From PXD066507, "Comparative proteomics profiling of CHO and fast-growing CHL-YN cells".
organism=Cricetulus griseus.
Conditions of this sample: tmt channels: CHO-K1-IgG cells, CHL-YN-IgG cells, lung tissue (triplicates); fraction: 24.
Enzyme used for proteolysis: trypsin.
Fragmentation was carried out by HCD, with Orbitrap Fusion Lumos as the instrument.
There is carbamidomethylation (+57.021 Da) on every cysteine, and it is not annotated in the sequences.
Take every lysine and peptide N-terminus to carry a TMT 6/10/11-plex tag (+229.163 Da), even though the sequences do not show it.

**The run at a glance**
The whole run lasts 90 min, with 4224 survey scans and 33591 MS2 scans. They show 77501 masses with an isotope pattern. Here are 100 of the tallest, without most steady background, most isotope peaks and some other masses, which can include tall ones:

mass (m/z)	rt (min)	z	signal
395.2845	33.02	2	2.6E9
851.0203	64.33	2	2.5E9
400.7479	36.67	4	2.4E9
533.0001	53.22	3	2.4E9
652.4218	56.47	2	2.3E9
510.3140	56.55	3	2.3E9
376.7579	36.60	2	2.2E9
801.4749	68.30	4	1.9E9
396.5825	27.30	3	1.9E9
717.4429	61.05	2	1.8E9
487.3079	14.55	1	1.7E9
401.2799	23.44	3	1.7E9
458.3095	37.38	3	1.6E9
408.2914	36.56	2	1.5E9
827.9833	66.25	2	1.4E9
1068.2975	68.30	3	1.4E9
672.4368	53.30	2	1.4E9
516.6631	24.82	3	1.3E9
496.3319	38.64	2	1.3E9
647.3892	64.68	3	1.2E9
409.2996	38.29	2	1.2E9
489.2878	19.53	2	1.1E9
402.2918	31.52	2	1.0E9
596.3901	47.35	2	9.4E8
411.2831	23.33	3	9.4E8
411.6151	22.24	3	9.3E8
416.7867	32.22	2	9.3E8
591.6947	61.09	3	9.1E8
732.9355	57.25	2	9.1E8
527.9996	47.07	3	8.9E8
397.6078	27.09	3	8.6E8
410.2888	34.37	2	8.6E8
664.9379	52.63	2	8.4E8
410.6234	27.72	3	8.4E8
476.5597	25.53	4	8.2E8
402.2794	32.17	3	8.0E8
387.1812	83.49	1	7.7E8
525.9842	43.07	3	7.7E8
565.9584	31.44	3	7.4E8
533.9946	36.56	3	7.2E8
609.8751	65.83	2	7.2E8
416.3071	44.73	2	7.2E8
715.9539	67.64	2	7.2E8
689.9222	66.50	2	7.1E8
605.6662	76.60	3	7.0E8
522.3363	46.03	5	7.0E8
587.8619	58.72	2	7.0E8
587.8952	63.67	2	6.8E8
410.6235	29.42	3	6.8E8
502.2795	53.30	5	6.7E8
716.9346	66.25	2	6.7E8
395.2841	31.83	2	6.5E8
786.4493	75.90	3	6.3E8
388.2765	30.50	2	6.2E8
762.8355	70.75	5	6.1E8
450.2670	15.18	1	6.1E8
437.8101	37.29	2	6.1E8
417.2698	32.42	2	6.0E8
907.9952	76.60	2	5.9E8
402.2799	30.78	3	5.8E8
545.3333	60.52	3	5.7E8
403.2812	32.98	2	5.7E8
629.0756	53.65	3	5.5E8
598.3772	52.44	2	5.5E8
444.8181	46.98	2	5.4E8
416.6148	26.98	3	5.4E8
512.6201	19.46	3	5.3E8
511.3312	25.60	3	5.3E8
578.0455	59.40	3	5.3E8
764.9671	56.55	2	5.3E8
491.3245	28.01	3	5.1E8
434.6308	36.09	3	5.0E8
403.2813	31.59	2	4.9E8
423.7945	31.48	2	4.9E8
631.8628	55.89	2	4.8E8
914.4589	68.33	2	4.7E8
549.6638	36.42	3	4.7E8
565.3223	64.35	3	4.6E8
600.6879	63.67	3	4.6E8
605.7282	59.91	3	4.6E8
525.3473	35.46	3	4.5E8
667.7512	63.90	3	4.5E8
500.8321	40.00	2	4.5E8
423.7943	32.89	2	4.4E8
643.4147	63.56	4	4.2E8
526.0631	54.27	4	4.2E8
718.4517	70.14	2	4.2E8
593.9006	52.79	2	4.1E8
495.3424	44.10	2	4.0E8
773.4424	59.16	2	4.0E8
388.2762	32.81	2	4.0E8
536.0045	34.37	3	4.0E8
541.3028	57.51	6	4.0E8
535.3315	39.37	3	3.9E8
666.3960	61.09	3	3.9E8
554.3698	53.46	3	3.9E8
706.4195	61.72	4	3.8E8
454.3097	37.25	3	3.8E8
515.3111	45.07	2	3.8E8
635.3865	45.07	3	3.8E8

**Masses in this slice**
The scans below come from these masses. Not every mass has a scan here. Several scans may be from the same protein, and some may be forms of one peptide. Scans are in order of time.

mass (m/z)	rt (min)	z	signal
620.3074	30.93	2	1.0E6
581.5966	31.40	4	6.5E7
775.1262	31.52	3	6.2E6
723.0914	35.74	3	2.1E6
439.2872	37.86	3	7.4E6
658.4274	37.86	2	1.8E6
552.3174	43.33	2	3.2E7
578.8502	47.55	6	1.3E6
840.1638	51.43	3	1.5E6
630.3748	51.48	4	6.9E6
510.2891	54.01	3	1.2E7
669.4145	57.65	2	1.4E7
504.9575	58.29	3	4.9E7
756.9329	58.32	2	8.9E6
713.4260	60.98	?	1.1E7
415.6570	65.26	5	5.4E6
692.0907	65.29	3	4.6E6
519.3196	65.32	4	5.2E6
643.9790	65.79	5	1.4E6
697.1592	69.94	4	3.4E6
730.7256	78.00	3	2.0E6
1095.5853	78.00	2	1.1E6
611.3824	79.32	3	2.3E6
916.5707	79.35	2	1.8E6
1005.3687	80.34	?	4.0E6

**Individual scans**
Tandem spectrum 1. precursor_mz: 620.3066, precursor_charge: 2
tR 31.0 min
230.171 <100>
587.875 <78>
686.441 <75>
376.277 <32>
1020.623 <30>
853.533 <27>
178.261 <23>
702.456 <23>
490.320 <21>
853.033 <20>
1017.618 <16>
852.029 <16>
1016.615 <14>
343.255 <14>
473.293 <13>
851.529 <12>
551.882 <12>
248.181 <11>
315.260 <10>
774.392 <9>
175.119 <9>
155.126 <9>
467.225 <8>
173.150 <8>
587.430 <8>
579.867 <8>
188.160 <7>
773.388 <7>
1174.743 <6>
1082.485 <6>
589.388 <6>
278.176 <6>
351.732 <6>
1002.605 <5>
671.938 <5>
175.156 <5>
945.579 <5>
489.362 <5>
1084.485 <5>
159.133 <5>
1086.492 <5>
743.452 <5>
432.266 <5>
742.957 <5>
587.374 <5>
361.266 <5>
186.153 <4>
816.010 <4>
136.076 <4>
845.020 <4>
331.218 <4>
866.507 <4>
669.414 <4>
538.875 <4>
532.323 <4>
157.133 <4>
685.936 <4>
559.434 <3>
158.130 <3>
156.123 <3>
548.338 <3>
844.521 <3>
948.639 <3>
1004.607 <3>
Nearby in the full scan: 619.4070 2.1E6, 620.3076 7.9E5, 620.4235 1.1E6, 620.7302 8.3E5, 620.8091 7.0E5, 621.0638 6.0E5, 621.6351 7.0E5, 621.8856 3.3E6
Peak annotations: 136.076 = immonium Y, 175.119 = y1, 230.171 = whole tag, 331.218 = b1, 432.266 = b2, 467.225 = y3, 773.388 = b5
Top candidate: TTPEDYER
Confidence in the match: probable, 90%
Alternative assignments: nothing close
Source protein: NmrA-like family domain-containing protein 1 (A0A8C2QGV8)

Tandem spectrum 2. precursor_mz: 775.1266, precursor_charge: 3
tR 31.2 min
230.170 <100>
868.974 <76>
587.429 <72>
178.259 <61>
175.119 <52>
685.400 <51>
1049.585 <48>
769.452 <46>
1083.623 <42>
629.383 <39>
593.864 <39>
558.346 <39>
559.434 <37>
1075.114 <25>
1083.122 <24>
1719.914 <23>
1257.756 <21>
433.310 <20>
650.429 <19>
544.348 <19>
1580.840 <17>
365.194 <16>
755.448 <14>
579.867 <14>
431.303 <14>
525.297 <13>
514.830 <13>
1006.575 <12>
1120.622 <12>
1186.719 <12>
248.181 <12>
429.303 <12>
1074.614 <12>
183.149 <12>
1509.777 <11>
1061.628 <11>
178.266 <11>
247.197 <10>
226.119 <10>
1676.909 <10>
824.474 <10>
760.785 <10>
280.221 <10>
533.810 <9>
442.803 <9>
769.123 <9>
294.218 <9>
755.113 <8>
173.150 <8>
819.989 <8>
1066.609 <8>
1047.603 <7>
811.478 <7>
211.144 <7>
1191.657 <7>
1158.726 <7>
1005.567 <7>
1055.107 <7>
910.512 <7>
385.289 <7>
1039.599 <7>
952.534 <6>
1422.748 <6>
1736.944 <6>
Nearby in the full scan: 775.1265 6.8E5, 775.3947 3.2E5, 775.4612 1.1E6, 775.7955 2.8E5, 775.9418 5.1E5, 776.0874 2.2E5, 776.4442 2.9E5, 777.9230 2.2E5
Peak annotations: 175.119 = y1, 183.149 = internal PL-CO, 211.144 = internal PL, 226.119 = internal PQ, 230.170 = whole tag, 294.218 = b1^2+, 442.803 = b4^2+, 514.830 = b6^2+, 525.297 = y9-NH3^2+, 533.810 = y9^2+, 558.346 = b7^2+, 559.434 = a1, 587.429 = b1, 593.864 = b8^2+, 629.383 = b9^2+, 685.400 = y6, 769.123 = precursor-H2O^3+, 769.452 = precursor-NH3^3+, 811.478 = b12-NH3^2+, 819.989 = b12^2+, 824.474 = y7-NH3, 868.974 = y17^2+, 952.534 = y8-NH3, 1049.585 = y9-NH3, 1066.609 = y9, 1120.622 = y10-NH3, 1158.726 = a8, 1186.719 = b8, 1191.657 = y11-NH3, 1257.756 = b9, 1422.748 = y14-NH3, 1509.777 = y15-NH3, 1719.914 = y17-NH3, 1736.944 = y17
Top candidate: KPLSSGSAAPQRPIATQR
Confidence in the match: probable, 90%
Alternative assignments: nothing close
Source protein: Microtubule-associated protein RP/EB family member 1 (Mapre1, G3HE84)

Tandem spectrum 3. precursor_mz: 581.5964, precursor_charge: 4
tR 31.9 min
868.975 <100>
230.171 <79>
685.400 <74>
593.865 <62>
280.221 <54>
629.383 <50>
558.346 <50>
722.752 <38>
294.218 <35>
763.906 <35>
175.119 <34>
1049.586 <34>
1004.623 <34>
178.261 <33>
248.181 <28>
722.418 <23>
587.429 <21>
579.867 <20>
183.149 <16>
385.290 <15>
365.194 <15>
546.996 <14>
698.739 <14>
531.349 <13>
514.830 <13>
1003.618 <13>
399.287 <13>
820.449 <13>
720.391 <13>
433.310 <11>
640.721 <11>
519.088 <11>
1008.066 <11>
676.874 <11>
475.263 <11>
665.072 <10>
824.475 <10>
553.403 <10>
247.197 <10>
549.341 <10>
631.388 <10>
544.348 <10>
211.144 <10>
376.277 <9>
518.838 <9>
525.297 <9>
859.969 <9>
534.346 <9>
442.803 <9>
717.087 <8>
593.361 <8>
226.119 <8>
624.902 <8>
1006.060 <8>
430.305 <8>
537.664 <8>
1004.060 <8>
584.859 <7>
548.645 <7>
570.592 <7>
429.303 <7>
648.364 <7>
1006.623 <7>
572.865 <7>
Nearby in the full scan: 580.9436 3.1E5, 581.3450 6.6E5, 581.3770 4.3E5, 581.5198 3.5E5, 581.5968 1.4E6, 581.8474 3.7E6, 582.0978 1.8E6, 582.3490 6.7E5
The same neutral mass as scan 2, at another charge. Shared peaks include that scan's b4^2+, b6^2+, b7^2+, b8^2+, b9^2+, y1, y6 and y17^2+.
Peak annotations: 175.119 = y1, 183.149 = internal PL-CO, 211.144 = internal PL, 226.119 = internal PQ, 230.171 = whole tag, 294.218 = b1^2+, 399.287 = b3^2+, 442.803 = b4^2+, 475.263 = y4, 514.830 = b6^2+, 525.297 = y9-NH3^2+, 546.996 = b12^3+, 549.341 = b7-H2O^2+, 558.346 = b7^2+, 584.859 = b8-H2O^2+, 587.429 = b1, 593.865 = b8^2+, 629.383 = b9^2+, 640.721 = b15^3+, 648.364 = y12^2+, 676.874 = y13^2+, 685.400 = y6, 717.087 = b17^3+, 720.391 = y14^2+, 763.906 = y15^2+, 820.449 = y16^2+, 824.475 = y7-NH3, 859.969 = y17-H2O^2+, 868.975 = y17^2+, 1049.586 = y9-NH3
Top candidate: KPLSSGSAAPQRPIATQR
Confidence in the match: secure, 99%
Alternative assignments: nothing close
Source protein: Microtubule-associated protein RP/EB family member 1 (Mapre1, G3HE84)

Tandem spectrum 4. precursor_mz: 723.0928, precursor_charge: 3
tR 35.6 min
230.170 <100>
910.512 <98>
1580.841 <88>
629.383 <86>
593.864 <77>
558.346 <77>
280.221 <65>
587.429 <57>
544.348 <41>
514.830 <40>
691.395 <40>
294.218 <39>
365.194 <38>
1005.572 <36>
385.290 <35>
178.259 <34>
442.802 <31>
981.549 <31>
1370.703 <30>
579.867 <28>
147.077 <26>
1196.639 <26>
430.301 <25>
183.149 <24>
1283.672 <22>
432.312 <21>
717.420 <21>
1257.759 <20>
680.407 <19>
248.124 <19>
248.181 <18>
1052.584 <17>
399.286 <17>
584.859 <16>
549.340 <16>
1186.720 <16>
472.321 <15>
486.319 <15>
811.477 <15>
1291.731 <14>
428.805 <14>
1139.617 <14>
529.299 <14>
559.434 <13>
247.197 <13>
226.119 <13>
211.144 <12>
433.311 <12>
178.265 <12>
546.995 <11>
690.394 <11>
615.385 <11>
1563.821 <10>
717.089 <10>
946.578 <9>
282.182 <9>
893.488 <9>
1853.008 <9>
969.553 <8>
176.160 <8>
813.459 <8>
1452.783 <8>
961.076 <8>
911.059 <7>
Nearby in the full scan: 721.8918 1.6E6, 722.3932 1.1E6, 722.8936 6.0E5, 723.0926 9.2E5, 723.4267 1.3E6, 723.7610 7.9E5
Compared with scan 3, the neutral mass is about 156.10 Da lighter. The peaks in common include that scan's b1, b1^2+, b3^2+, b4^2+, b6^2+, b7^2+, b8^2+ and b9^2+. Shifted by that mass: that scan's y6 to 529.299 (y5 here).
Peak annotations: 147.077 = y1, 183.149 = internal PL-CO, 211.144 = internal PL, 226.119 = internal PQ, 230.170 = whole tag, 248.124 = y2, 282.182 = internal PIA, 294.218 = b1^2+, 399.286 = b3^2+, 442.802 = b4^2+, 486.319 = b5^2+, 514.830 = b6^2+, 529.299 = y5, 549.340 = b7-H2O^2+, 558.346 = b7^2+, 559.434 = a1, 584.859 = b8-H2O^2+, 587.429 = b1, 593.864 = b8^2+, 629.383 = b9^2+, 717.089 = precursor-H2O^3+, 717.420 = precursor-NH3^3+, 811.477 = b12-NH3^2+, 813.459 = y7, 893.488 = y8-NH3, 910.512 = y8, 981.549 = y9, 1052.584 = y10, 1139.617 = y11, 1186.720 = b8, 1196.639 = y12, 1257.759 = b9, 1283.672 = y13, 1370.703 = y14, 1563.821 = y16-NH3, 1580.841 = y16
Top candidate: KPLSSGSAAPQRPIATQ
Confidence in the match: secure, 99%
Alternative assignments: nothing close
Source protein: Microtubule-associated protein RP/EB family member 1 (Mapre1, G3HE84)

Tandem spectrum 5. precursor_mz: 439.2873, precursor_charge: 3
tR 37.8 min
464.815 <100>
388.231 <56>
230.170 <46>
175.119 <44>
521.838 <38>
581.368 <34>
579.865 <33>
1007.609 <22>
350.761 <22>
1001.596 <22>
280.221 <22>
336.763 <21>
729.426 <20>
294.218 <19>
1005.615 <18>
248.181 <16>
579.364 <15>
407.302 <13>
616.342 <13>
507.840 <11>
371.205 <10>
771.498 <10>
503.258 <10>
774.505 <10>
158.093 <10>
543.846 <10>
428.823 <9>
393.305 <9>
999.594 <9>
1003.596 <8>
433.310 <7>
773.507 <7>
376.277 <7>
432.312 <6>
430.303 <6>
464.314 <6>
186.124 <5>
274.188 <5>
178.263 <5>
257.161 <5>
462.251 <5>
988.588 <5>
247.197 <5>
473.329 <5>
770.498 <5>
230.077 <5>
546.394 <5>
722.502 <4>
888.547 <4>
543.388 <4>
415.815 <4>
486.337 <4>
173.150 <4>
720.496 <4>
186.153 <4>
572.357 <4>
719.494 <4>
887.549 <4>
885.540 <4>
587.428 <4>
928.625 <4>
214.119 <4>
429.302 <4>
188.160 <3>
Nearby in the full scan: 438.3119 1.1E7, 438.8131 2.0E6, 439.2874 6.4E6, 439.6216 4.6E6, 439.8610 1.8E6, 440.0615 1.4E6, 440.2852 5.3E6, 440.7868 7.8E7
Peak annotations: 158.093 = y1-NH3, 175.119 = y1, 186.124 = internal NV-CO, 214.119 = internal NV, 230.077 = internal DN, 230.170 = whole tag, 257.161 = y2-NH3, 274.188 = y2, 294.218 = b1^2+, 350.761 = b2^2+, 371.205 = y3-NH3, 388.231 = y3, 407.302 = b3^2+, 464.815 = b4^2+, 503.258 = y4, 521.838 = b5^2+, 587.428 = b1, 616.342 = y5, 729.426 = y6, 928.625 = b4
Top candidate: KIIDNVR
Confidence in the match: secure, 99%
Alternative assignments: nothing close
Source protein: Cytoplasmic dynein 1 heavy chain 1 (Dync1h1, A0A8C2QIZ6)

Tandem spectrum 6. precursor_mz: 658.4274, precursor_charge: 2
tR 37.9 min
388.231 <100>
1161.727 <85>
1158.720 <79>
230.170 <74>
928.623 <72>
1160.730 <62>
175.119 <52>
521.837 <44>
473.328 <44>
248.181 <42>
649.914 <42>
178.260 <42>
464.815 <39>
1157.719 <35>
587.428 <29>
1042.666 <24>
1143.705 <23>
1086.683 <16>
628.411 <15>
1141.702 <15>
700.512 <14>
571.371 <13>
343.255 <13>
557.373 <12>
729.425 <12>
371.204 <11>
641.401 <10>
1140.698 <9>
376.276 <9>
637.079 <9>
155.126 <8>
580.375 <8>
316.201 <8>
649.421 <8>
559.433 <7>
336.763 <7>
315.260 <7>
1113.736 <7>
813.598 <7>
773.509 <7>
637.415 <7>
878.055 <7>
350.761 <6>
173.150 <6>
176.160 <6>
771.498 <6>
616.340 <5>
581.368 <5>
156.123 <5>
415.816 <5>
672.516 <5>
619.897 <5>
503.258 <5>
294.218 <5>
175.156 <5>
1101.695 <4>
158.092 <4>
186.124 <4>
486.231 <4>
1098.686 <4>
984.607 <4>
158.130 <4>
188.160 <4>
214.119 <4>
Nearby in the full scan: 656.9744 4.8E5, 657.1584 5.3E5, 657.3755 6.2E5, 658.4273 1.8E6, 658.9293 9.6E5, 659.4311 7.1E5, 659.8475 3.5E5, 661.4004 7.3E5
The same neutral mass as scan 5, at another charge and at about the same time. Shared peaks include that scan's b4, b4^2+, b5^2+, y1, y3, y4, y5 and y6.
Peak annotations: 158.092 = y1-NH3, 175.119 = y1, 186.124 = internal NV-CO, 214.119 = internal NV, 230.170 = whole tag, 371.204 = y3-NH3, 388.231 = y3, 464.815 = b4^2+, 486.231 = y4-NH3, 503.258 = y4, 521.837 = b5^2+, 559.433 = a1, 571.371 = b6^2+, 587.428 = b1, 616.340 = y5, 649.421 = precursor-H2O^2+, 649.914 = precursor-NH3^2+, 672.516 = a2, 700.512 = b2, 729.425 = y6, 813.598 = b3, 928.623 = b4, 1042.666 = b5
Top candidate: KIIDNVR
Confidence in the match: secure, 99%
Alternative assignments: nothing close
Source protein: Cytoplasmic dynein 1 heavy chain 1 (Dync1h1, A0A8C2QIZ6)

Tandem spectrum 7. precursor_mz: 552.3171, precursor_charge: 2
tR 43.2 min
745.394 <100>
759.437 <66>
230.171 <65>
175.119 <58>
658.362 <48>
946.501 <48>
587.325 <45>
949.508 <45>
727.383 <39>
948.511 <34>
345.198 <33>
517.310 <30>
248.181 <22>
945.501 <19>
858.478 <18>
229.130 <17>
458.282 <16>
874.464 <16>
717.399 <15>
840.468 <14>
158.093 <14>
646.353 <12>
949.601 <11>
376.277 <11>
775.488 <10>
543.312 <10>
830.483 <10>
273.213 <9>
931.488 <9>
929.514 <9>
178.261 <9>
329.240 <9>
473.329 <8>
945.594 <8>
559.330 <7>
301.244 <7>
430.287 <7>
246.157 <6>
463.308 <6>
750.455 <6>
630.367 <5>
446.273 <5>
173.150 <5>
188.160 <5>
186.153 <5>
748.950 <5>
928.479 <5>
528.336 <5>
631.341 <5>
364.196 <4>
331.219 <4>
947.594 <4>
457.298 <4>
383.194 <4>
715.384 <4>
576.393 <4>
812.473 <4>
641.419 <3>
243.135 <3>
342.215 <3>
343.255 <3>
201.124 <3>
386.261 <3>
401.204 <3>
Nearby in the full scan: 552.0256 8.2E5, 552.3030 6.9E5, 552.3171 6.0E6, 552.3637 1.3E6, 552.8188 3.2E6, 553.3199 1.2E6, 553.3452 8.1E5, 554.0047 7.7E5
Peak annotations: 158.093 = y1-NH3, 175.119 = y1, 201.124 = internal SI, 229.130 = y2-NH3, 230.171 = whole tag, 243.135 = internal LE, 246.157 = y2, 342.215 = y3-NH3, 345.198 = b1, 401.204 = internal LEAS, 430.287 = a2, 446.273 = y4, 458.282 = b2, 517.310 = y5, 543.312 = precursor-H2O^2+, 559.330 = a3, 587.325 = b3, 630.367 = a4, 646.353 = y6, 658.362 = b4, 717.399 = a5, 727.383 = b5-H2O, 745.394 = b5, 759.437 = y7, 830.483 = a6, 840.468 = b6-H2O, 858.478 = b6, 929.514 = b7
Top candidate: DLEASIAR
Confidence in the match: secure, 99%
Alternative assignments: nothing close
Source protein: Cytoplasmic dynein 1 heavy chain 1 (Dync1h1, A0A8C2QIZ6)

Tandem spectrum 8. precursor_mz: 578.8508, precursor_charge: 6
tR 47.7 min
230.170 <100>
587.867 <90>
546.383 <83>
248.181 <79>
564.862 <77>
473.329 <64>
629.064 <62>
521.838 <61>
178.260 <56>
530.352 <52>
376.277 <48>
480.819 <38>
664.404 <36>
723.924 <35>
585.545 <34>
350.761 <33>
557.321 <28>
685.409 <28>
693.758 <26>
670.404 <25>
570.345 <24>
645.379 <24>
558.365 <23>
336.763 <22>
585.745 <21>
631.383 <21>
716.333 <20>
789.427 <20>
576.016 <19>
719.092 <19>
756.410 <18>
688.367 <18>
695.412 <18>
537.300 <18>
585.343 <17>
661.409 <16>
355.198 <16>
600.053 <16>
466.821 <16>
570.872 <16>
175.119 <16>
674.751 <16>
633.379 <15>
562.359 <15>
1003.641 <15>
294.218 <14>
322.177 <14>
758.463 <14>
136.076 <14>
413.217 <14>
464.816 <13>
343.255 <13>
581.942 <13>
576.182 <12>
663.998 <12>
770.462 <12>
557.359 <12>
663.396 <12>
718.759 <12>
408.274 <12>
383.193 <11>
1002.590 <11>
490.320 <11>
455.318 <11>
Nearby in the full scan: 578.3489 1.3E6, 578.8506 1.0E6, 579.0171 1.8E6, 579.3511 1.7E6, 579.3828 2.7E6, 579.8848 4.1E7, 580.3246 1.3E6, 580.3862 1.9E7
Peak annotations: 136.076 = immonium Y, 230.170 = whole tag, 294.218 = b1^2+, 350.761 = b2^2+, 376.277 = y1, 383.193 = internal PN(deam)GI, 455.318 = internal KP, 480.819 = b4^2+, 521.838 = b5-NH3^2+, 530.352 = b5^2+, 546.383 = y3, 558.365 = y6^2+, 562.359 = y9^3+, 570.345 = internal KPD, 576.016 = precursor-NH3^6+, 576.182 = precursor-NH3^6+ iso1, 587.867 = b6^2+, 600.053 = y10^3+, 629.064 = y11^3+, 631.383 = b7^2+, 661.409 = y4, 664.404 = y8^2+, 674.751 = y12^3+, 693.758 = y13^3+, 695.412 = b8^2+, 723.924 = b9^2+, 758.463 = y5
Top candidate: KIPYVDSQGHSIKPDKPN(deam)GIK
Confidence in the match: secure, 99%
Alternative assignments: nothing close
Source protein: UDP-N-acetylhexosamine pyrophosphorylase (Uap1, A0A9J7G2E2)

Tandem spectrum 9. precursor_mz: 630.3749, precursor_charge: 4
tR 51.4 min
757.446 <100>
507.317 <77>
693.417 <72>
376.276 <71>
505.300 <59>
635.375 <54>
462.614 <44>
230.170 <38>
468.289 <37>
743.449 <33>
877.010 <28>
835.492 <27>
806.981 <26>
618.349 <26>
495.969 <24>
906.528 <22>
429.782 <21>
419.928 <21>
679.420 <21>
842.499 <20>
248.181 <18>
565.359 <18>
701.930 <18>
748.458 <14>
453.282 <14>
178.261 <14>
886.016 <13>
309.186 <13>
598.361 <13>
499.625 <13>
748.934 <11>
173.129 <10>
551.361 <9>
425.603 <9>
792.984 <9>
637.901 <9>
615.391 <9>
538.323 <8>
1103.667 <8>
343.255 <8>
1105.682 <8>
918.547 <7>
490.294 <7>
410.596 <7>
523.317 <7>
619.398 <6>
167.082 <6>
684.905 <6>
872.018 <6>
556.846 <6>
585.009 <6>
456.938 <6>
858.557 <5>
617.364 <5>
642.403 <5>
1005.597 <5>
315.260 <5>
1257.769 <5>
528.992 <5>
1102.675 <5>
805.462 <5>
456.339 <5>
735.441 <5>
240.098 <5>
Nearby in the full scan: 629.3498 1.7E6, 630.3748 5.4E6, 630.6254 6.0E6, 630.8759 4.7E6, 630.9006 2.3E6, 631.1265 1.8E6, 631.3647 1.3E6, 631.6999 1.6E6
Peak annotations: 230.170 = whole tag, 376.276 = y1, 419.928 = b7^3+, 429.782 = b3^2+, 462.614 = b8^3+, 490.294 = y2-NH3, 505.300 = b9^3+, 507.317 = y2, 538.323 = b10^3+, 556.846 = b6-NH3^2+, 565.359 = b6^2+, 617.364 = y3-H2O, 618.349 = y3-NH3, 635.375 = y3, 684.905 = b8-NH3^2+, 693.417 = b8^2+, 748.458 = y4, 748.934 = b9-NH3^2+, 757.446 = b9^2+, 806.981 = b10^2+, 835.492 = y5, 842.499 = b11^2+, 858.557 = b3, 877.010 = b12-H2O^2+, 886.016 = b12^2+, 906.528 = y6, 1005.597 = y7, 1257.769 = b7
Top candidate: RKDSAIQQQVASLQMK
Confidence in the match: secure, 99%
Alternative assignments: nothing close
Source protein: Cytoplasmic dynein 1 heavy chain 1 (Dync1h1, A0A8C2QIZ6)

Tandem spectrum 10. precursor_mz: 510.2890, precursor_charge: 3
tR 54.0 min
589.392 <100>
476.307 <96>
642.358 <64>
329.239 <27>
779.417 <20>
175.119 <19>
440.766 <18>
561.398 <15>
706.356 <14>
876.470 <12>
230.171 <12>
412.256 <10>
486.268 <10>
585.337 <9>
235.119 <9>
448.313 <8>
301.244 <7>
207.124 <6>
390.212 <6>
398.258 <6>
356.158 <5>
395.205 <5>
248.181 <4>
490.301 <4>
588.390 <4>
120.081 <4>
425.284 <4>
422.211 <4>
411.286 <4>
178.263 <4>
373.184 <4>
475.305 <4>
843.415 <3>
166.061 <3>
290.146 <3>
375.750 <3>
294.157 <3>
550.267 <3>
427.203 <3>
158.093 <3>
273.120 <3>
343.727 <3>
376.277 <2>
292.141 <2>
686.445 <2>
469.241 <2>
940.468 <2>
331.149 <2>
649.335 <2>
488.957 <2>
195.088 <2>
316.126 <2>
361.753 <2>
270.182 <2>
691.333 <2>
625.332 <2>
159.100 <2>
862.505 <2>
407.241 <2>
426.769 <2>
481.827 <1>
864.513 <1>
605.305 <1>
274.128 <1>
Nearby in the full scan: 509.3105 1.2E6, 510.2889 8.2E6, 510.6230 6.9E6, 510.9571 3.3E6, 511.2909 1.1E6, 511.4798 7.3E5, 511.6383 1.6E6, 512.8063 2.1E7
Peak annotations: 120.081 = immonium F, 158.093 = y1-NH3, 175.119 = y1, 195.088 = internal HG, 207.124 = internal PH-CO, 230.171 = whole tag, 235.119 = internal PH, 270.182 = internal GVI, 273.120 = y2-NH3, 290.146 = y2, 292.141 = internal PHG, 294.157 = internal HGV, 301.244 = a1, 329.239 = b1, 373.184 = y3-CH4SO, 390.212 = y7-CH4SO^2+, 407.241 = internal HGVI, 412.256 = b5^2+, 422.211 = y7^2+, 440.766 = b6^2+, 448.313 = a2, 476.307 = b2, 486.268 = y4-CH4SO, 488.957 = precursor-CH4SO^3+, 490.301 = b7^2+, 550.267 = y4, 561.398 = a3, 585.337 = y5-CH4SO, 589.392 = b3, 642.358 = y6-CH4SO, 649.335 = y5, 686.445 = b4, 706.356 = y6, 779.417 = y7-CH4SO, 843.415 = y7, 876.470 = y8-CH4SO, 940.468 = y8
Top candidate: VFIPHGVIM(ox)DR
Confidence in the match: secure, 99%
Alternative assignments: nothing close
Source protein: Hypoxanthine-guanine phosphoribosyltransferase (HPRT1, P00494)

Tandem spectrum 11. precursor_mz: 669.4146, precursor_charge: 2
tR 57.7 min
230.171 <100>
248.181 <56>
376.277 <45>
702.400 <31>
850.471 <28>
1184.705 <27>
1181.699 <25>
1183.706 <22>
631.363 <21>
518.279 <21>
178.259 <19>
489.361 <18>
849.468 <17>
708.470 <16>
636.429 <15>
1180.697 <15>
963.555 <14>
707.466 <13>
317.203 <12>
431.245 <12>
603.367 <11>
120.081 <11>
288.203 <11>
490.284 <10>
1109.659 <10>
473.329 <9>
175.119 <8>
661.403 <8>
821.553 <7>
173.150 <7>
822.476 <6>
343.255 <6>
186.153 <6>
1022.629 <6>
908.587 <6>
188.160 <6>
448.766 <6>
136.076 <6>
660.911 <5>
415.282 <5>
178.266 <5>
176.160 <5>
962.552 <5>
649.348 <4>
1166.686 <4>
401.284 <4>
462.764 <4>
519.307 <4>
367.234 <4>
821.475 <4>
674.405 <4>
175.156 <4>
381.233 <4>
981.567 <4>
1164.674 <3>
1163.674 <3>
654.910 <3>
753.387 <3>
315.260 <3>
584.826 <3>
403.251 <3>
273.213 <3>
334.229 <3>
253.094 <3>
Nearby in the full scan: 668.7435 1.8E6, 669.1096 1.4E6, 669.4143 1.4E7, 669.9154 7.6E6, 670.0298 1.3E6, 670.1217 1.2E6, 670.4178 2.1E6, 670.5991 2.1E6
Peak annotations: 120.081 = immonium F, 230.171 = whole tag, 317.203 = b1, 376.277 = y1, 403.251 = a2, 431.245 = b2, 489.361 = y2, 490.284 = a3, 518.279 = b3, 603.367 = a4, 631.363 = b4, 636.429 = y3, 674.405 = a5, 702.400 = b5, 707.466 = y4, 821.475 = a6, 849.468 = b6, 962.552 = b7
Top candidate: SNSLAFIK
Confidence in the match: secure, 99%
Alternative assignments: nothing close
Source protein: Cytoplasmic dynein 1 heavy chain 1 (Dync1h1, A0A8C2QIZ6)

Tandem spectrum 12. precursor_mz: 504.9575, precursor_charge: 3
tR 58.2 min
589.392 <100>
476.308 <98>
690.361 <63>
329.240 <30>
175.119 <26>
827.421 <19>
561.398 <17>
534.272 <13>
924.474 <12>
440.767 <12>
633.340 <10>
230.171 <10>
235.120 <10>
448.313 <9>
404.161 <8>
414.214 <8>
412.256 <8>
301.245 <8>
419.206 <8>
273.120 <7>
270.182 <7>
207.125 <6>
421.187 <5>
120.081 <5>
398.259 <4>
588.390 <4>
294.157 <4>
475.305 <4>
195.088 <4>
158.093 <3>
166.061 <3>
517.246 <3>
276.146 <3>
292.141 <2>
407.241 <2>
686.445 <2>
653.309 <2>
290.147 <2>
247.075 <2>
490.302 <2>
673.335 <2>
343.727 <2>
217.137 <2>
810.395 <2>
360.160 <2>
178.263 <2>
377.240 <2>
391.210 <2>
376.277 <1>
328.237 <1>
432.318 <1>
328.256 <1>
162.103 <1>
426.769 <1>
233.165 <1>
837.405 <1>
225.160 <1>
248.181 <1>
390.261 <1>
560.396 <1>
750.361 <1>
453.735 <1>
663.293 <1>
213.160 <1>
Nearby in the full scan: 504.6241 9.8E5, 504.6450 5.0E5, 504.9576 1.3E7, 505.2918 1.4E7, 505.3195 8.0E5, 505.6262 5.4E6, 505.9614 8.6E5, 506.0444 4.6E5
Relative to scan 10, the neutral mass is about 15.99 Da lighter. Recurring here: scan 10's b2, b3, b4, b5^2+, b6^2+, b7^2+, y1 and y2. Shifted by that mass, divided by the ion's charge: scan 10's y4 to 534.272, y5 to 633.340, y6 to 690.361, y7 to 827.421, y7^2+ to 414.214.
Peak annotations: 120.081 = immonium F, 158.093 = y1-NH3, 175.119 = y1, 195.088 = internal HG, 207.125 = internal PH-CO, 213.160 = internal VI, 230.171 = whole tag, 235.120 = internal PH, 247.075 = internal MD, 270.182 = internal GVI, 273.120 = y2-NH3, 290.147 = y2, 292.141 = internal PHG, 294.157 = internal HGV, 301.245 = a1, 329.240 = b1, 360.160 = internal IMD, 391.210 = internal PHGV, 404.161 = y3-NH3, 407.241 = internal HGVI, 412.256 = b5^2+, 414.214 = y7^2+, 421.187 = y3, 440.767 = b6^2+, 448.313 = a2, 453.735 = y8-H2O^2+, 476.308 = b2, 490.302 = b7^2+, 517.246 = y4-NH3, 534.272 = y4, 561.398 = a3, 589.392 = b3, 633.340 = y5, 673.335 = y6-NH3, 686.445 = b4, 690.361 = y6, 810.395 = y7-NH3, 827.421 = y7, 924.474 = y8
Top candidate: VFIPHGVIMDR
Confidence in the match: secure, 99%
Alternative assignments: nothing close
Source protein: Hypoxanthine-guanine phosphoribosyltransferase (HPRT1, P00494)

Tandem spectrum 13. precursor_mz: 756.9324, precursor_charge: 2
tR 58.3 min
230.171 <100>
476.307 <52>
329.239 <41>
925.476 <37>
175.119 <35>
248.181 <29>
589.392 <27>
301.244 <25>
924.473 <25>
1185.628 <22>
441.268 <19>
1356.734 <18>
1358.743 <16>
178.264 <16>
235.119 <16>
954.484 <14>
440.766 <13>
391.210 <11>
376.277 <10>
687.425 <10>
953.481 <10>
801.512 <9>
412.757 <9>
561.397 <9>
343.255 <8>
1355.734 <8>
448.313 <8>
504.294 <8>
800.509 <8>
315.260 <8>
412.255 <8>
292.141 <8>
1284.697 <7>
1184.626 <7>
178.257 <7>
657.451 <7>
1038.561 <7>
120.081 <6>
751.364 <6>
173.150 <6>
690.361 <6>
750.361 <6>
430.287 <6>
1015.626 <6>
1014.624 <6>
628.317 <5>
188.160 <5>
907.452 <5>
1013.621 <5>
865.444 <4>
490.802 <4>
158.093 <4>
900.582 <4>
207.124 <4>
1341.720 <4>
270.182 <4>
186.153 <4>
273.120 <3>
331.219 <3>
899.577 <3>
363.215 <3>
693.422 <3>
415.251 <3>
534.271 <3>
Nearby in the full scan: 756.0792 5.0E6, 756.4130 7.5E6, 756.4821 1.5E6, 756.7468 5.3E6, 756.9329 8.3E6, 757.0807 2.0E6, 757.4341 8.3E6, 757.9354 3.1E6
Same neutral mass as scan 12, in a different charge state and at about the same time. Recurring here: that scan's b2, b3, b5^2+, b6^2+, y1, y4, y6 and y8.
Peak annotations: 120.081 = immonium F, 158.093 = y1-NH3, 175.119 = y1, 230.171 = whole tag, 270.182 = internal GVI, 273.120 = y2-NH3, 292.141 = internal PHG, 301.244 = a1, 329.239 = b1, 391.210 = internal PHGV, 412.255 = b5^2+, 440.766 = b6^2+, 448.313 = a2, 476.307 = b2, 504.294 = internal PHGVI, 534.271 = y4, 561.397 = a3, 589.392 = b3, 690.361 = y6, 907.452 = y8-NH3, 924.473 = y8, 1184.626 = y10
Top candidate: VFIPHGVIMDR
Confidence in the match: secure, 99%
Alternative assignments: nothing close
Source protein: Hypoxanthine-guanine phosphoribosyltransferase (HPRT1, P00494)
Likely co-fragmented peptide: TVISGLVNHVPLDQM(ox)QNR [z=3] - 430.287 = b2, 687.425 = b5, 800.509 = b6, 899.577 = b7, 1013.621 = b8

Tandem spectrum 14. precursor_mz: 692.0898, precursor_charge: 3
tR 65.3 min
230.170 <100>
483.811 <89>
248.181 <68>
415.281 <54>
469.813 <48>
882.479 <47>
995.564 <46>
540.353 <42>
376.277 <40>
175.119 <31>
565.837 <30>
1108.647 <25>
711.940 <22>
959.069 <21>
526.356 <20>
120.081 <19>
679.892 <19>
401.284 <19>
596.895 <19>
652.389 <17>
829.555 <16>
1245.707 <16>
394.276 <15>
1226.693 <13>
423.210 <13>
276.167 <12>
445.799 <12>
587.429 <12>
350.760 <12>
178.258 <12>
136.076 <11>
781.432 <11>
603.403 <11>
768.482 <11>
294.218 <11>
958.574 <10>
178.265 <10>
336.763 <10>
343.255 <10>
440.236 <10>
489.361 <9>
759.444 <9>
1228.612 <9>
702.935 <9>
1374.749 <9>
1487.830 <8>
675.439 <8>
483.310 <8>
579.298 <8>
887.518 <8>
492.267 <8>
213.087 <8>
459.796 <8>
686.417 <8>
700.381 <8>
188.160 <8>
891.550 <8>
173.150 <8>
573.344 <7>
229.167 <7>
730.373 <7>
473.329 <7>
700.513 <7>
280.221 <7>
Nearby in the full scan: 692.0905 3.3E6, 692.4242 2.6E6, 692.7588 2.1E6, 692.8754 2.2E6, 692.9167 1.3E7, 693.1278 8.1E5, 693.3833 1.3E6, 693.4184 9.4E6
Peak annotations: 175.119 = y1, 230.170 = whole tag, 294.218 = b1^2+, 350.760 = b2^2+, 415.281 = b3^2+, 423.210 = y3-NH3, 440.236 = y3, 483.811 = b4^2+, 540.353 = b5^2+, 587.429 = b1, 596.895 = b6^2+, 652.389 = y5, 686.417 = precursor-NH3^3+, 700.513 = b2, 702.935 = b8-H2O^2+, 711.940 = b8^2+, 768.482 = b9^2+, 781.432 = y6, 829.555 = b3, 882.479 = y7, 995.564 = y8, 1108.647 = y9, 1245.707 = y10, 1374.749 = y11, 1487.830 = y12
Top candidate: KLEHLITELVHQR
Confidence in the match: secure, 99%
Alternative assignments: nothing close
Source protein: Cytoplasmic dynein 1 heavy chain 1 (Dync1h1, A0A8C2QIZ6)

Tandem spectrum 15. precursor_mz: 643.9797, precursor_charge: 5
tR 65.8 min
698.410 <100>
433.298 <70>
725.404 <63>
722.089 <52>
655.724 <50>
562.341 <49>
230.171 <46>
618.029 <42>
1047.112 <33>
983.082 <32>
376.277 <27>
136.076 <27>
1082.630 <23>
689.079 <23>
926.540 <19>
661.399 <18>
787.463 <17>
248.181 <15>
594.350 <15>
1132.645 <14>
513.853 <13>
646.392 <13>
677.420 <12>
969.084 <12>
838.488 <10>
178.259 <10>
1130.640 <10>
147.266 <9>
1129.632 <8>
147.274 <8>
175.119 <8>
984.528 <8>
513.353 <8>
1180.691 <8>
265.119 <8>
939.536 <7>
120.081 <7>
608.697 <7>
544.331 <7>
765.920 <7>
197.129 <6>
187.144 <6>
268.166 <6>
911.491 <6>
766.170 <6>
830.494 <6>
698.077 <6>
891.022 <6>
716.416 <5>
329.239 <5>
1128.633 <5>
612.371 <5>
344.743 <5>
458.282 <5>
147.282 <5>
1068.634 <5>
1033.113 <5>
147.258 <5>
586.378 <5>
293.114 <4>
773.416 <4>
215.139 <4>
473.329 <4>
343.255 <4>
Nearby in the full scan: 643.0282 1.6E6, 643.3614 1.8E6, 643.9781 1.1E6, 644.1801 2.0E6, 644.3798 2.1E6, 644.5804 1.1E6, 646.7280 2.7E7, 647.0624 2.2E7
Peak annotations: 136.076 = immonium Y, 187.144 = internal LT-CO, 197.129 = internal PV, 215.139 = internal LT, 230.171 = whole tag, 265.119 = internal YE-CO, 293.114 = internal YE, 344.743 = b2^2+, 376.277 = y1, 433.298 = y2, 544.331 = y3-H2O, 562.341 = y3, 594.350 = b12^3+, 618.029 = b13^3+, 655.724 = b14^3+, 698.410 = b15^3+, 722.089 = b16^3+, 725.404 = y4, 838.488 = y5, 891.022 = b12^2+, 926.540 = b13^2+, 939.536 = y6, 983.082 = b14^2+, 1047.112 = b15^2+, 1082.630 = b16^2+, 1180.691 = b18-H2O^2+
Top candidate: TKPVTGNLRPEEALQALTIYEGK
Confidence in the match: secure, 99%
Alternative assignments: nothing close
Source protein: Cytoplasmic dynein 1 heavy chain 1 (Dync1h1, A0A8C2QIZ6)

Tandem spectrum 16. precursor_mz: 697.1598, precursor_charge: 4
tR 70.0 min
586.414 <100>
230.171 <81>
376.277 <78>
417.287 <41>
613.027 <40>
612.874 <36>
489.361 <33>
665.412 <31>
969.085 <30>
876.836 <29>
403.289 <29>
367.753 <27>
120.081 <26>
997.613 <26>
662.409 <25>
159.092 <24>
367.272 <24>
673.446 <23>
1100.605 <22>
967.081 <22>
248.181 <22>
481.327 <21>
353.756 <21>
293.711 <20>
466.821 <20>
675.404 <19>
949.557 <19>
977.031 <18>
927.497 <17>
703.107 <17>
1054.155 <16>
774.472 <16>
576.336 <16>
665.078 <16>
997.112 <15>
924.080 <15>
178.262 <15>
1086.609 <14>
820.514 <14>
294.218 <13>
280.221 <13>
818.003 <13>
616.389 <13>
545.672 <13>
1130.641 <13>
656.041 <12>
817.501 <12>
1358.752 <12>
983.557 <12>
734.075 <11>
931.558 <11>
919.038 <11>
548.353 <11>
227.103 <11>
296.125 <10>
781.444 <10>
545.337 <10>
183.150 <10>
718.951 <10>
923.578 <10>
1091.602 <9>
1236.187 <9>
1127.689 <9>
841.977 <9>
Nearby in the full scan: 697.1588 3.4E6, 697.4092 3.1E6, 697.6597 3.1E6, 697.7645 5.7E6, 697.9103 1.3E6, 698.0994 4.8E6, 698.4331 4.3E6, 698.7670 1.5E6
Peak annotations: 120.081 = immonium F, 230.171 = whole tag, 293.711 = y3^2+, 294.218 = b1^2+, 367.753 = b2^2+, 376.277 = y1, 417.287 = b3^2+, 466.821 = b4^2+, 489.361 = y2, 548.353 = b5^2+, 586.414 = y3, 612.874 = b6^2+, 613.027 = b11^3+, 656.041 = b12^3+, 662.409 = b7^2+, 673.446 = y4, 718.951 = b8^2+, 734.075 = b14^3+, 781.444 = y11^2+, 820.514 = y5, 919.038 = b11^2+, 927.497 = y13^2+, 949.557 = y6, 977.031 = y14^2+, 983.557 = b12^2+, 1091.602 = b14-H2O^2+, 1100.605 = b14^2+
Top candidate: KFVVYEVLREDEFSPLK
Confidence in the match: secure, 99%
Alternative assignments: nothing close
Source protein: UDP-N-acetylhexosamine pyrophosphorylase (Uap1, A0A9J7G2E2)
Likely co-fragmented peptide: FAQVVLQDLDKK [z=3] - 576.336 = b3, 675.404 = b4, 774.472 = b5, 1130.641 = b8, 1358.752 = b10

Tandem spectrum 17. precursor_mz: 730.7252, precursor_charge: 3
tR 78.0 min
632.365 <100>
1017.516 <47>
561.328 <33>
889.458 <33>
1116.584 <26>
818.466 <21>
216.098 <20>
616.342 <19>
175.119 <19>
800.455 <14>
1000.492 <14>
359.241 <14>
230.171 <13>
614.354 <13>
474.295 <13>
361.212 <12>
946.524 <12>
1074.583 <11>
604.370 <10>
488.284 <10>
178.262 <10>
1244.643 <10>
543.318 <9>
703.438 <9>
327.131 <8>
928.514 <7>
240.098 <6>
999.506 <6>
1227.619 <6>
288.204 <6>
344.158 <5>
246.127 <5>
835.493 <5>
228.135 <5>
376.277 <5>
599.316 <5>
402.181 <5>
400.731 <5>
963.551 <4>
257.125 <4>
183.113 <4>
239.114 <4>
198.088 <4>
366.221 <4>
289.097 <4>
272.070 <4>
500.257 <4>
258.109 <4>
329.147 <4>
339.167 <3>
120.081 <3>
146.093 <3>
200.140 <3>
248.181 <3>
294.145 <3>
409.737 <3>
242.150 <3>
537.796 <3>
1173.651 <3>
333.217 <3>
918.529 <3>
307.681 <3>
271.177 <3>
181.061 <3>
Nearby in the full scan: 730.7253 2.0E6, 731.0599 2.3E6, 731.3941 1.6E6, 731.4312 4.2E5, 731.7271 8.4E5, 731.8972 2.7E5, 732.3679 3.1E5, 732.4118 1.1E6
Peak annotations: 175.119 = y1, 198.088 = internal SQ-H2O, 200.140 = internal QV-CO, 216.098 = internal SQ, 228.135 = internal QV, 230.171 = whole tag, 240.098 = internal QE-H2O, 242.150 = internal IQ, 257.125 = internal QQ, 258.109 = internal QE, 271.177 = y2-NH3, 288.204 = y2, 289.097 = internal QC, 329.147 = internal QEA, 333.217 = a1, 344.158 = internal SQQ, 359.241 = y3, 361.212 = b1, 402.181 = internal QCI, 474.295 = b2, 488.284 = y4, 500.257 = y8-H2O^2+, 543.318 = b3-H2O, 561.328 = b3, 599.316 = y5-NH3, 604.370 = a4, 614.354 = b4-H2O, 616.342 = y5, 632.365 = b4, 800.455 = b6-H2O, 818.466 = b6, 889.458 = y7, 918.529 = a7, 928.514 = b7-H2O, 946.524 = b7, 999.506 = y8-H2O, 1000.492 = y8-NH3, 1017.516 = y8, 1074.583 = b8, 1116.584 = y9, 1173.651 = b9, 1227.619 = y10-NH3, 1244.643 = y10
Top candidate: MLSAVSQQVQCIQEALR
Confidence in the match: secure, 99%
Alternative assignments: nothing close
Source protein: Cytoplasmic dynein 1 heavy chain 1 (Dync1h1, A0A8C2QIZ6)

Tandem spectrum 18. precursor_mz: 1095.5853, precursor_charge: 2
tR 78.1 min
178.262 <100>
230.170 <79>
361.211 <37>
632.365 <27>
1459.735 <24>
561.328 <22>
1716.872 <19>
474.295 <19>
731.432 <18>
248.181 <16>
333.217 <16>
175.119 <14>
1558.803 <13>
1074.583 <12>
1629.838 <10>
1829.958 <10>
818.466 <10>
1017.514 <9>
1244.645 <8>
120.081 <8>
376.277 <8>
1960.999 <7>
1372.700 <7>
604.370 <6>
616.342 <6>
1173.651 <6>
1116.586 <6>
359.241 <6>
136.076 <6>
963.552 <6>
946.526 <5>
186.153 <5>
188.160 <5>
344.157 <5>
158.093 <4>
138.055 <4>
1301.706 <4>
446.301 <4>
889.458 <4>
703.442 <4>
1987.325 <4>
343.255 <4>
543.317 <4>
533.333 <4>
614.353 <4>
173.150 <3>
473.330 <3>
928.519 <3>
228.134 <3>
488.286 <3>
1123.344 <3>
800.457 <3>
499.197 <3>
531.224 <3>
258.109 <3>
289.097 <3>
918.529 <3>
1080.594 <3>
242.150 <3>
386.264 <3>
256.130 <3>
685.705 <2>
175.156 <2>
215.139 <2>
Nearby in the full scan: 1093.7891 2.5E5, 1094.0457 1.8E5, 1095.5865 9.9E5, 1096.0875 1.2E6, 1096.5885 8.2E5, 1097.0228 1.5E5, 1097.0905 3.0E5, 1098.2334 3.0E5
Same neutral mass as scan 17, at another charge and at about the same time. The peaks in common include scan 17's y1, y3, y4, y5, y7, y8, y9 and y10.
Peak annotations: 158.093 = y1-NH3, 175.119 = y1, 228.134 = internal QV, 230.170 = whole tag, 242.150 = internal IQ, 258.109 = internal QE, 289.097 = internal QC, 333.217 = a1, 344.157 = internal SQQ, 359.241 = y3, 361.211 = b1, 446.301 = a2, 474.295 = b2, 488.286 = y4, 531.224 = internal CIQE, 533.333 = a3, 543.317 = b3-H2O, 561.328 = b3, 604.370 = a4, 614.353 = b4-H2O, 616.342 = y5, 632.365 = b4, 703.442 = a5, 731.432 = b5, 800.457 = b6-H2O, 818.466 = b6, 889.458 = y7, 918.529 = a7, 928.519 = b7-H2O, 946.526 = b7, 1017.514 = y8, 1074.583 = b8, 1116.586 = y9, 1173.651 = b9, 1244.645 = y10, 1301.706 = b10, 1372.700 = y11, 1459.735 = y12, 1558.803 = y13, 1629.838 = y14, 1716.872 = y15, 1829.958 = y16
Top candidate: MLSAVSQQVQCIQEALR
Confidence in the match: secure, 99%
Alternative assignments: nothing close
Source protein: Cytoplasmic dynein 1 heavy chain 1 (Dync1h1, A0A8C2QIZ6)

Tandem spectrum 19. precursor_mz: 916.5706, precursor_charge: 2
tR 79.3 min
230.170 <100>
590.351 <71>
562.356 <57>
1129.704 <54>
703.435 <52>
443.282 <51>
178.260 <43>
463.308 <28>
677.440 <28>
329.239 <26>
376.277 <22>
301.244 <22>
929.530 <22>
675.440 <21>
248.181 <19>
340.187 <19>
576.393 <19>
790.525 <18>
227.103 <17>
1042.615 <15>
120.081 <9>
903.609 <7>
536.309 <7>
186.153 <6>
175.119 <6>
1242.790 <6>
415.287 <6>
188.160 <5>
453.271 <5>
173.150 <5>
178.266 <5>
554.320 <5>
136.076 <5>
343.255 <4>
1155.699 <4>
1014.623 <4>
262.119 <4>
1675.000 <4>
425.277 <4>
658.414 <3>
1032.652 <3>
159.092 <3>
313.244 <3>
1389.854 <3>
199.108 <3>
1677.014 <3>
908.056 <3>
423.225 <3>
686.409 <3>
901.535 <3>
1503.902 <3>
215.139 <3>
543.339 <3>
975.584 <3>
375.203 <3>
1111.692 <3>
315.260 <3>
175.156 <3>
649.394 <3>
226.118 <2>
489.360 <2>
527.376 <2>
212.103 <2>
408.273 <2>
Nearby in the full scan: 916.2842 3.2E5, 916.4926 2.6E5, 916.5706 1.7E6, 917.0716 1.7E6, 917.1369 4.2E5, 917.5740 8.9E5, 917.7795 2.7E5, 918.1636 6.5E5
Peak annotations: 120.081 = immonium F, 199.108 = internal PE-CO, 215.139 = internal IT, 227.103 = internal PE, 230.170 = whole tag, 262.119 = internal NF, 301.244 = a1, 329.239 = b1, 340.187 = internal LPE, 375.203 = internal NFL, 376.277 = y1, 415.287 = a2, 443.282 = b2, 453.271 = internal LPEI, 463.308 = y2, 554.320 = internal PEIIT, 562.356 = a3, 576.393 = y3, 590.351 = b3, 675.440 = a4, 677.440 = y4, 686.409 = b4-NH3, 703.435 = b4, 790.525 = y5, 901.535 = a6, 903.609 = y6, 908.056 = precursor-NH3^2+, 929.530 = b6, 1014.623 = a7, 1032.652 = y7, 1042.615 = b7, 1111.692 = y8-H2O, 1129.704 = y8, 1155.699 = b8, 1242.790 = y9, 1389.854 = y10, 1503.902 = y11
Top candidate: VNFLPEIITLSK
Confidence in the match: secure, 99%
Alternative assignments: nothing close
Source protein: Cytoplasmic dynein 1 heavy chain 1 (Dync1h1, A0A8C2QIZ6)

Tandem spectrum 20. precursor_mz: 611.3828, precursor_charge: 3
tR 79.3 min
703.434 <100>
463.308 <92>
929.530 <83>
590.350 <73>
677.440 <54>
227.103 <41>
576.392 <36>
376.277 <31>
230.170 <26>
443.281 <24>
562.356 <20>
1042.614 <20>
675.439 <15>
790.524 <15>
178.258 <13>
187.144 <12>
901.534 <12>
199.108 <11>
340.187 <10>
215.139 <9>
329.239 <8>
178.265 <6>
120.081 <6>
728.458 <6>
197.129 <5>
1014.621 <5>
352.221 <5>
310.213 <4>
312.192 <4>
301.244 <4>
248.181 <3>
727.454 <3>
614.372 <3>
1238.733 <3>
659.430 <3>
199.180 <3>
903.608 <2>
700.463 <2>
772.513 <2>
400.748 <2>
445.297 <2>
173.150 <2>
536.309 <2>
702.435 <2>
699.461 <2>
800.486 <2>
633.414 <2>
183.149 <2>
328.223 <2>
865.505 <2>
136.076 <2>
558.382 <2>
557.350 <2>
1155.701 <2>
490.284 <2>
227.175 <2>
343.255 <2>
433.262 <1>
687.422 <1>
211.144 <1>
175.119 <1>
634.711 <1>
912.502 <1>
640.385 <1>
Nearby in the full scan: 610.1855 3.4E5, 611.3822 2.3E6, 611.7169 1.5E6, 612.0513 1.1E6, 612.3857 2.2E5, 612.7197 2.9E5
Same neutral mass as scan 19, in a different charge state and at about the same time. The peaks in common include scan 19's b7, b8, y1, y2, y3, y4, y5 and y6.
Peak annotations: 120.081 = immonium F, 183.149 = internal LP-CO, 187.144 = internal IT-CO, 197.129 = internal IT-H2O, 199.108 = internal PE-CO, 199.180 = internal II-CO, 211.144 = internal LP, 215.139 = internal IT, 227.103 = internal PE, 227.175 = internal II, 230.170 = whole tag, 301.244 = a1, 310.213 = internal IIT-H2O, 328.223 = internal IIT, 329.239 = b1, 340.187 = internal LPE, 376.277 = y1, 443.281 = b2, 445.297 = y2-H2O, 463.308 = y2, 558.382 = y3-H2O, 562.356 = a3, 576.392 = y3, 590.350 = b3, 659.430 = y4-H2O, 675.439 = a4, 677.440 = y4, 703.434 = b4, 772.513 = y5-H2O, 790.524 = y5, 800.486 = b5, 901.534 = a6, 903.608 = y6, 912.502 = b6-NH3, 929.530 = b6, 1014.621 = a7, 1042.614 = b7, 1155.701 = b8, 1238.733 = b9-H2O
Top candidate: VNFLPEIITLSK
Confidence in the match: secure, 99%
Alternative assignments: nothing close
Source protein: Cytoplasmic dynein 1 heavy chain 1 (Dync1h1, A0A8C2QIZ6)

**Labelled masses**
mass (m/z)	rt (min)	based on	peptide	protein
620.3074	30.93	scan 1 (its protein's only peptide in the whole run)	TTPEDYER	NmrA-like family domain-containing protein 1 (A0A8C2QGV8) (rests on one peptide)
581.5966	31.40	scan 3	KPLSSGSAAPQRPIATQR	Mapre1
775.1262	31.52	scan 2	KPLSSGSAAPQRPIATQR	Mapre1
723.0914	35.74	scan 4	KPLSSGSAAPQRPIATQ	Mapre1
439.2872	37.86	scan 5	KIIDNVR	Dync1h1
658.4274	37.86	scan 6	KIIDNVR	Dync1h1
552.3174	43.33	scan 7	DLEASIAR	Dync1h1
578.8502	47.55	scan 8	KIPYVDSQGHSIKPDKPN(deam)GIK	Uap1
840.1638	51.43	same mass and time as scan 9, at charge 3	RKDSAIQQQVASLQMK	Dync1h1
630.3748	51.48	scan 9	RKDSAIQQQVASLQMK	Dync1h1
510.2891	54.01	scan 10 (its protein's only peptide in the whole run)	VFIPHGVIM(ox)DR	HPRT1 (rests on one peptide)
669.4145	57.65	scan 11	SNSLAFIK	Dync1h1
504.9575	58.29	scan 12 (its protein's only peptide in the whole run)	VFIPHGVIMDR	HPRT1 (rests on one peptide)
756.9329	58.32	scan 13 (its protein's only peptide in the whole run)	VFIPHGVIMDR	HPRT1 (rests on one peptide)
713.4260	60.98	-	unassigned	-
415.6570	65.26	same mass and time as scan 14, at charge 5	KLEHLITELVHQR	Dync1h1
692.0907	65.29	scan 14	KLEHLITELVHQR	Dync1h1
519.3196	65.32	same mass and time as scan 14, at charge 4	KLEHLITELVHQR	Dync1h1
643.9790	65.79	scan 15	TKPVTGNLRPEEALQALTIYEGK	Dync1h1
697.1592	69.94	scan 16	KFVVYEVLREDEFSPLK	Uap1
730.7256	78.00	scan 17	MLSAVSQQVQCIQEALR	Dync1h1
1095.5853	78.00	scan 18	MLSAVSQQVQCIQEALR	Dync1h1
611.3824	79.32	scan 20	VNFLPEIITLSK	Dync1h1
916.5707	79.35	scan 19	VNFLPEIITLSK	Dync1h1
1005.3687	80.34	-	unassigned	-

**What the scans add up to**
- Scans 2, 3 and 4: 2 peptides of Microtubule-associated protein RP/EB family member 1 (Mapre1, G3HE84). These scans cover residues 151-168 of its 268 residues.
- Scans 5, 6, 7, 9, 11, 14, 15, 17, 18, 19 and 20: 8 peptides of Cytoplasmic dynein 1 heavy chain 1 (Dync1h1, A0A8C2QIZ6). These scans cover residues 117-124, 741-752, 1231-1246, 1268-1290, 1811-1823, 1971-1987, 2290-2296 and 3443-3450 of its 4650 residues.
- Scans 8 and 16: 2 peptides of UDP-N-acetylhexosamine pyrophosphorylase (Uap1, A0A9J7G2E2). These scans cover residues 402-422 and 436-452 of its 567 residues.